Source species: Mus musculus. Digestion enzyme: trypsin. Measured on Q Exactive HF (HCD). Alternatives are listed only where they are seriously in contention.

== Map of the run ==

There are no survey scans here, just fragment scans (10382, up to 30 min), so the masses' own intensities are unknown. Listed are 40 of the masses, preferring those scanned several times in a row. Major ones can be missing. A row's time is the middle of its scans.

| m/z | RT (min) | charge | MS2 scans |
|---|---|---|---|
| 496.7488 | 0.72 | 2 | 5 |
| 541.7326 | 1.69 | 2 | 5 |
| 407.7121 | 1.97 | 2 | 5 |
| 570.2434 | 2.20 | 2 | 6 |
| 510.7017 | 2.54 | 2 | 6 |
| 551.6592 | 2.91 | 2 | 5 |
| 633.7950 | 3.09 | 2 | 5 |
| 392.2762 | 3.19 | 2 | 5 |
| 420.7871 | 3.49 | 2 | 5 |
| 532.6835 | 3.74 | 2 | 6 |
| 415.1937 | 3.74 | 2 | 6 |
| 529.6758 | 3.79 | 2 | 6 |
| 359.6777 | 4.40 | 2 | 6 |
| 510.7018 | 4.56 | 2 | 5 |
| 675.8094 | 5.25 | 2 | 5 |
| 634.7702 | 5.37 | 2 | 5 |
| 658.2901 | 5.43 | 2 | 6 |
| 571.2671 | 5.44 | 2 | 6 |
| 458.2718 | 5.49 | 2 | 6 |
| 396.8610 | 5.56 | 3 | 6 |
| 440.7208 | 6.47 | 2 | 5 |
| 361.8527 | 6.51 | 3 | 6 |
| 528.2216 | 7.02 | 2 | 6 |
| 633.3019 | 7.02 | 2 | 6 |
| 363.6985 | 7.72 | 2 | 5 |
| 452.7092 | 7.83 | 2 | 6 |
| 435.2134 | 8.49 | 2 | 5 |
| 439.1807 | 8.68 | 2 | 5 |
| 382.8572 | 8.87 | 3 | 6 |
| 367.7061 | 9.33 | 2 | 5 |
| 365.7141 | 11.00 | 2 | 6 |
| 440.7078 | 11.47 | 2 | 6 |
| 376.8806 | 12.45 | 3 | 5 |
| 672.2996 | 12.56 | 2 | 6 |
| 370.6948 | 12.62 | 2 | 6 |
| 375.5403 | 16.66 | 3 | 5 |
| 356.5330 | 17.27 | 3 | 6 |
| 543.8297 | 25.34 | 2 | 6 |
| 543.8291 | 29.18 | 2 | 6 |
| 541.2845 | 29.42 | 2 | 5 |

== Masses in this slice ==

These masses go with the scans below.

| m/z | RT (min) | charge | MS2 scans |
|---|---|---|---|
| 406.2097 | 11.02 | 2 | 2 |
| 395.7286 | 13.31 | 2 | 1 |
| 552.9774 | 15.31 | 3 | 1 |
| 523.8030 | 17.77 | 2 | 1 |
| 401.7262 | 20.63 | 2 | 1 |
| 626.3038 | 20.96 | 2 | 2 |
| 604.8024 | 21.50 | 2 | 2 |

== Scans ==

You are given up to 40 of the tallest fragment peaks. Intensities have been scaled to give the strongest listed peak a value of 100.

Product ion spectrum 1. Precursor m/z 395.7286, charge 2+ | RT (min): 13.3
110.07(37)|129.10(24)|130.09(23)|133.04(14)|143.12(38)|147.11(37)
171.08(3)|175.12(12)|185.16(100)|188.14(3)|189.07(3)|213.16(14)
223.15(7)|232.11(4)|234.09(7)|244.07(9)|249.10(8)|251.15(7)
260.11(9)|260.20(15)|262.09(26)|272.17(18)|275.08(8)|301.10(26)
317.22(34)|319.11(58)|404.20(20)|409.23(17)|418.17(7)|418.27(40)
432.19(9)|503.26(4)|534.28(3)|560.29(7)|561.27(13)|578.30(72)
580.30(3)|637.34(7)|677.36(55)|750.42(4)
Peak labels:
129.10,y1-H2O
130.09,y1-NH3
133.04,imm C(cam)
147.11,y1
185.16,a2
213.16,b2
232.11,int VC[Carbamidomethyl]-CO
234.09,int C[Carbamidomethyl]T-CO
244.07,int C[Carbamidomethyl]T-H2O
260.11,int VC[Carbamidomethyl]
260.20,y2
262.09,int C[Carbamidomethyl]T
301.10,int C[Carbamidomethyl]TG-H2O
317.22,y3
319.11,int C[Carbamidomethyl]TG
418.17,int VC[Carbamidomethyl]TG
418.27,y4
432.19,int C[Carbamidomethyl]TGL
560.29,y5-H2O
561.27,y5-NH3
578.30,y5
677.36,y6
Possible peptides:
- IVC[Carbamidomethyl]TGLK (99%)

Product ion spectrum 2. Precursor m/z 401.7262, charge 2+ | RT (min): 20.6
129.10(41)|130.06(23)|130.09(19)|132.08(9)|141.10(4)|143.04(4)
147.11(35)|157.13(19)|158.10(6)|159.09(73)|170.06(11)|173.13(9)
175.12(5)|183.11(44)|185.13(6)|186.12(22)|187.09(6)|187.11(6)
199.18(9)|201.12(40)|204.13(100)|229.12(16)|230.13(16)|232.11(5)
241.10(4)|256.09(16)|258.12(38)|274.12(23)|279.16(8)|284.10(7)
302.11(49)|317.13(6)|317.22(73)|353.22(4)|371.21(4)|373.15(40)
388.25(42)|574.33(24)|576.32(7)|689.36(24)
Peak labels:
129.10,y1-H2O
130.09,y1-NH3
147.11,y1
157.13,int AL-CO
159.09,imm W
185.13,int AL
186.12,y2-H2O
187.11,y2-NH3
201.12,a2
204.13,y2
229.12,b2
230.13,int WA-CO
258.12,int WA
274.12,int DW-CO
279.16,y5-NH3++
302.11,int DW
317.22,y3
371.21,int WAL
373.15,int DWA
388.25,y4
574.33,y5
689.36,y6
Possible peptides:
- LDWALGK (99%)

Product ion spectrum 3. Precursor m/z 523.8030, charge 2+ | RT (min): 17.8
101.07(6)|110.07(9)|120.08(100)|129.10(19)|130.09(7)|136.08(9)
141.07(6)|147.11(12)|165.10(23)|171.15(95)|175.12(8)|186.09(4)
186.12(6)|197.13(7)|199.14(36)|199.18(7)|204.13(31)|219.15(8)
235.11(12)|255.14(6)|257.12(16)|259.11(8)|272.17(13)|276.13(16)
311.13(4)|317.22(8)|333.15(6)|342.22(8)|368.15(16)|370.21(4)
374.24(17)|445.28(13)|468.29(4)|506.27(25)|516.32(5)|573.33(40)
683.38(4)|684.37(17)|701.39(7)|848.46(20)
Peak labels:
101.07,imm Q
120.08,imm F
129.10,y1-H2O
130.09,y1-NH3
147.11,y1
171.15,a2
186.09,int QG
186.12,y2-H2O
199.14,b2
204.13,y2
257.12,int QGA
276.13,int FQ
317.22,y3
333.15,int FQG
374.24,y4
445.28,y5
516.32,y6
573.33,y7
684.37,y8-NH3
701.39,y8
848.46,y9
Possible peptides:
- VVFQGAAGIGK (99%)

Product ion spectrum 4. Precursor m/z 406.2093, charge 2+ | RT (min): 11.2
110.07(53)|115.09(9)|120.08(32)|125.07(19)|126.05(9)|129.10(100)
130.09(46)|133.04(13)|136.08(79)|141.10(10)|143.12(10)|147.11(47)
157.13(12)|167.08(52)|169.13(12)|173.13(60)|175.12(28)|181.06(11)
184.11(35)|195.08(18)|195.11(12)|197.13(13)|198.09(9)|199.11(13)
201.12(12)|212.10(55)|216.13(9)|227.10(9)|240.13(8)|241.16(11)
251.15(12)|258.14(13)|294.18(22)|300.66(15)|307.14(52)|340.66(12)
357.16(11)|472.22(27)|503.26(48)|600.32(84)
Peak labels:
129.10,y1-H2O
130.09,y1-NH3
133.04,imm C(cam)
147.11,y1
184.11,a2
195.08,b2-NH3
212.10,b2
294.18,int PPV
300.66,y5++
307.14,y2
357.16,int PVC[Carbamidomethyl]
503.26,y4
600.32,y5
Possible peptides:
- PNPPVC[Carbamidomethyl]K (95%)

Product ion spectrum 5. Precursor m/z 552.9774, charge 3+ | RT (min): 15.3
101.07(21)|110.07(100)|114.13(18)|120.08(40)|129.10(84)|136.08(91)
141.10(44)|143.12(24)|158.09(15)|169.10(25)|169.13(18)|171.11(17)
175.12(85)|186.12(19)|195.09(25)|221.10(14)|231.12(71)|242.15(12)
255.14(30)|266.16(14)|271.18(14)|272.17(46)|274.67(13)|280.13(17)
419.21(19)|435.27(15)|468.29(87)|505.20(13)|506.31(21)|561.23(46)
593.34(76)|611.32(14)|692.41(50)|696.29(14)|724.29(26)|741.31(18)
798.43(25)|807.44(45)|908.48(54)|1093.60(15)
Peak labels:
101.07,imm Q
110.07,imm H
120.08,imm F
158.09,y1-NH3
175.12,y1
266.16,b2
271.18,y2-NH3
435.27,y3
506.31,y4
593.34,y5
692.41,y6
807.44,y7
908.48,y8
1093.60,y9
Possible peptides:
- KHGLQK[Carbamidomethyl]TDVSAFLR (90%)

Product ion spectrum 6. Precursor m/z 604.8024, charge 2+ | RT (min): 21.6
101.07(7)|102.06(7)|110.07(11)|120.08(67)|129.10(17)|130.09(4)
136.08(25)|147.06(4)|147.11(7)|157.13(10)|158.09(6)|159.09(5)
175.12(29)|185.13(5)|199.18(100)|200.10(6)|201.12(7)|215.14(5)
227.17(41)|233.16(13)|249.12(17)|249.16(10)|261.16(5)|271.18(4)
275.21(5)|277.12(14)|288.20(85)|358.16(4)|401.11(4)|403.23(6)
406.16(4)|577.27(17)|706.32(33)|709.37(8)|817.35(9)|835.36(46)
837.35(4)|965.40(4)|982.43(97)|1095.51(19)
Peak labels:
102.06,imm E
120.08,imm F
158.09,y1-NH3
175.12,y1
199.18,a2
227.17,b2
233.16,int LF-CO
249.12,int FE-CO
261.16,int LF
271.18,y2-NH3
277.12,int FE
288.20,y2
403.23,y3
406.16,int FEE
577.27,y4
706.32,y5
817.35,y6-H2O
835.36,y6
965.40,y7-NH3
982.43,y7
1095.51,y8
Possible peptides:
- ILFEEC[Propionamide]DLR (90%)

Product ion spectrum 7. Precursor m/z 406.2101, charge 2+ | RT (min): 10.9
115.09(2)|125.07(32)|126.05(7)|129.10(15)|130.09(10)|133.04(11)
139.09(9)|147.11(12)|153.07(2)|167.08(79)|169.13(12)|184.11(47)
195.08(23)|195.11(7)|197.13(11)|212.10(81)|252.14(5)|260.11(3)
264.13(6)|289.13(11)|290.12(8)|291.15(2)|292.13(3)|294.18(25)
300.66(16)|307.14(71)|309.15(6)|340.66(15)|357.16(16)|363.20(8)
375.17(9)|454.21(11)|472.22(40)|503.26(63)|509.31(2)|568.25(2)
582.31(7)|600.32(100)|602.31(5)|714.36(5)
Same precursor as scan 4 and at about the same time. Shared peaks include scan 4's b2, y1, y2, y4, y5 and y5++.
Peak labels:
129.10,y1-H2O
130.09,y1-NH3
133.04,imm C(cam)
147.11,y1
169.13,int PV-CO
184.11,a2
195.08,b2-NH3
195.11,int PP
197.13,int PV
212.10,b2
252.14,y4++
260.11,int VC[Carbamidomethyl]
289.13,y2-H2O
290.12,y2-NH3
291.15,b3-H2O
292.13,b3-NH3
294.18,int PPV
300.66,y5++
307.14,y2
309.15,b3
357.16,int PVC[Carbamidomethyl]
454.21,int PPVC[Carbamidomethyl]
503.26,y4
600.32,y5
714.36,y6
Possible peptides:
- PNPPVC[Carbamidomethyl]K (98%)

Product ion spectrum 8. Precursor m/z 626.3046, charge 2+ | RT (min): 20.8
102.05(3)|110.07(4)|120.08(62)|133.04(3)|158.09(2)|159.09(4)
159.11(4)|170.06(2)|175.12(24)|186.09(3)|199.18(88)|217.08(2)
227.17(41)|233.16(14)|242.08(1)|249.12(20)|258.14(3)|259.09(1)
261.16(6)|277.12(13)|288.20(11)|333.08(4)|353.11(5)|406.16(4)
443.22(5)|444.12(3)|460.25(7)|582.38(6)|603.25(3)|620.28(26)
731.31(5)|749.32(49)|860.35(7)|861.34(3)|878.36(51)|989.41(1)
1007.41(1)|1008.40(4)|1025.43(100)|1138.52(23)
Relative to scan 6, this peptide measures about 43.00 Da heavier. Recurring here: that scan's b2, y1 and y2. Moved by the same mass: that scan's y4 to 620.28, y5 to 749.32, y6 to 878.36, y7 to 1025.43, y8 to 1138.52.
Peak labels:
102.05,imm E
120.08,imm F
133.04,imm C(cam)
158.09,y1-NH3
175.12,y1
199.18,a2
227.17,b2
233.16,int LF-CO
249.12,int FE-CO
259.09,int EE
261.16,int LF
277.12,int FE
288.20,y2
333.08,int C[Carbamidomethyl]D[Carbamidomethyl]
406.16,int FEE
443.22,y3-NH3
460.25,y3
603.25,y4-NH3
620.28,y4
731.31,y5-H2O
749.32,y5
860.35,y6-H2O
861.34,y6-NH3
878.36,y6
1008.40,y7-NH3
1025.43,y7
1138.52,y8
Possible peptides:
- ILFEEC[Carbamidomethyl]D[Carbamidomethyl]LR (90%)

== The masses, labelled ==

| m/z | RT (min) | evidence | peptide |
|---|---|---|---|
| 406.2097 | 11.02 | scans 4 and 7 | PNPPVC[Carbamidomethyl]K |
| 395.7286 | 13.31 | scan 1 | IVC[Carbamidomethyl]TGLK |
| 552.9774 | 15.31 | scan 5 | KHGLQK[Carbamidomethyl]TDVSAFLR |
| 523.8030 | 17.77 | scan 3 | VVFQGAAGIGK |
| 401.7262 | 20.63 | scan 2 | LDWALGK |
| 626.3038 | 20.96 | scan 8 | ILFEEC[Carbamidomethyl]D[Carbamidomethyl]LR |
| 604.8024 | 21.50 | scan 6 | ILFEEC[Propionamide]DLR |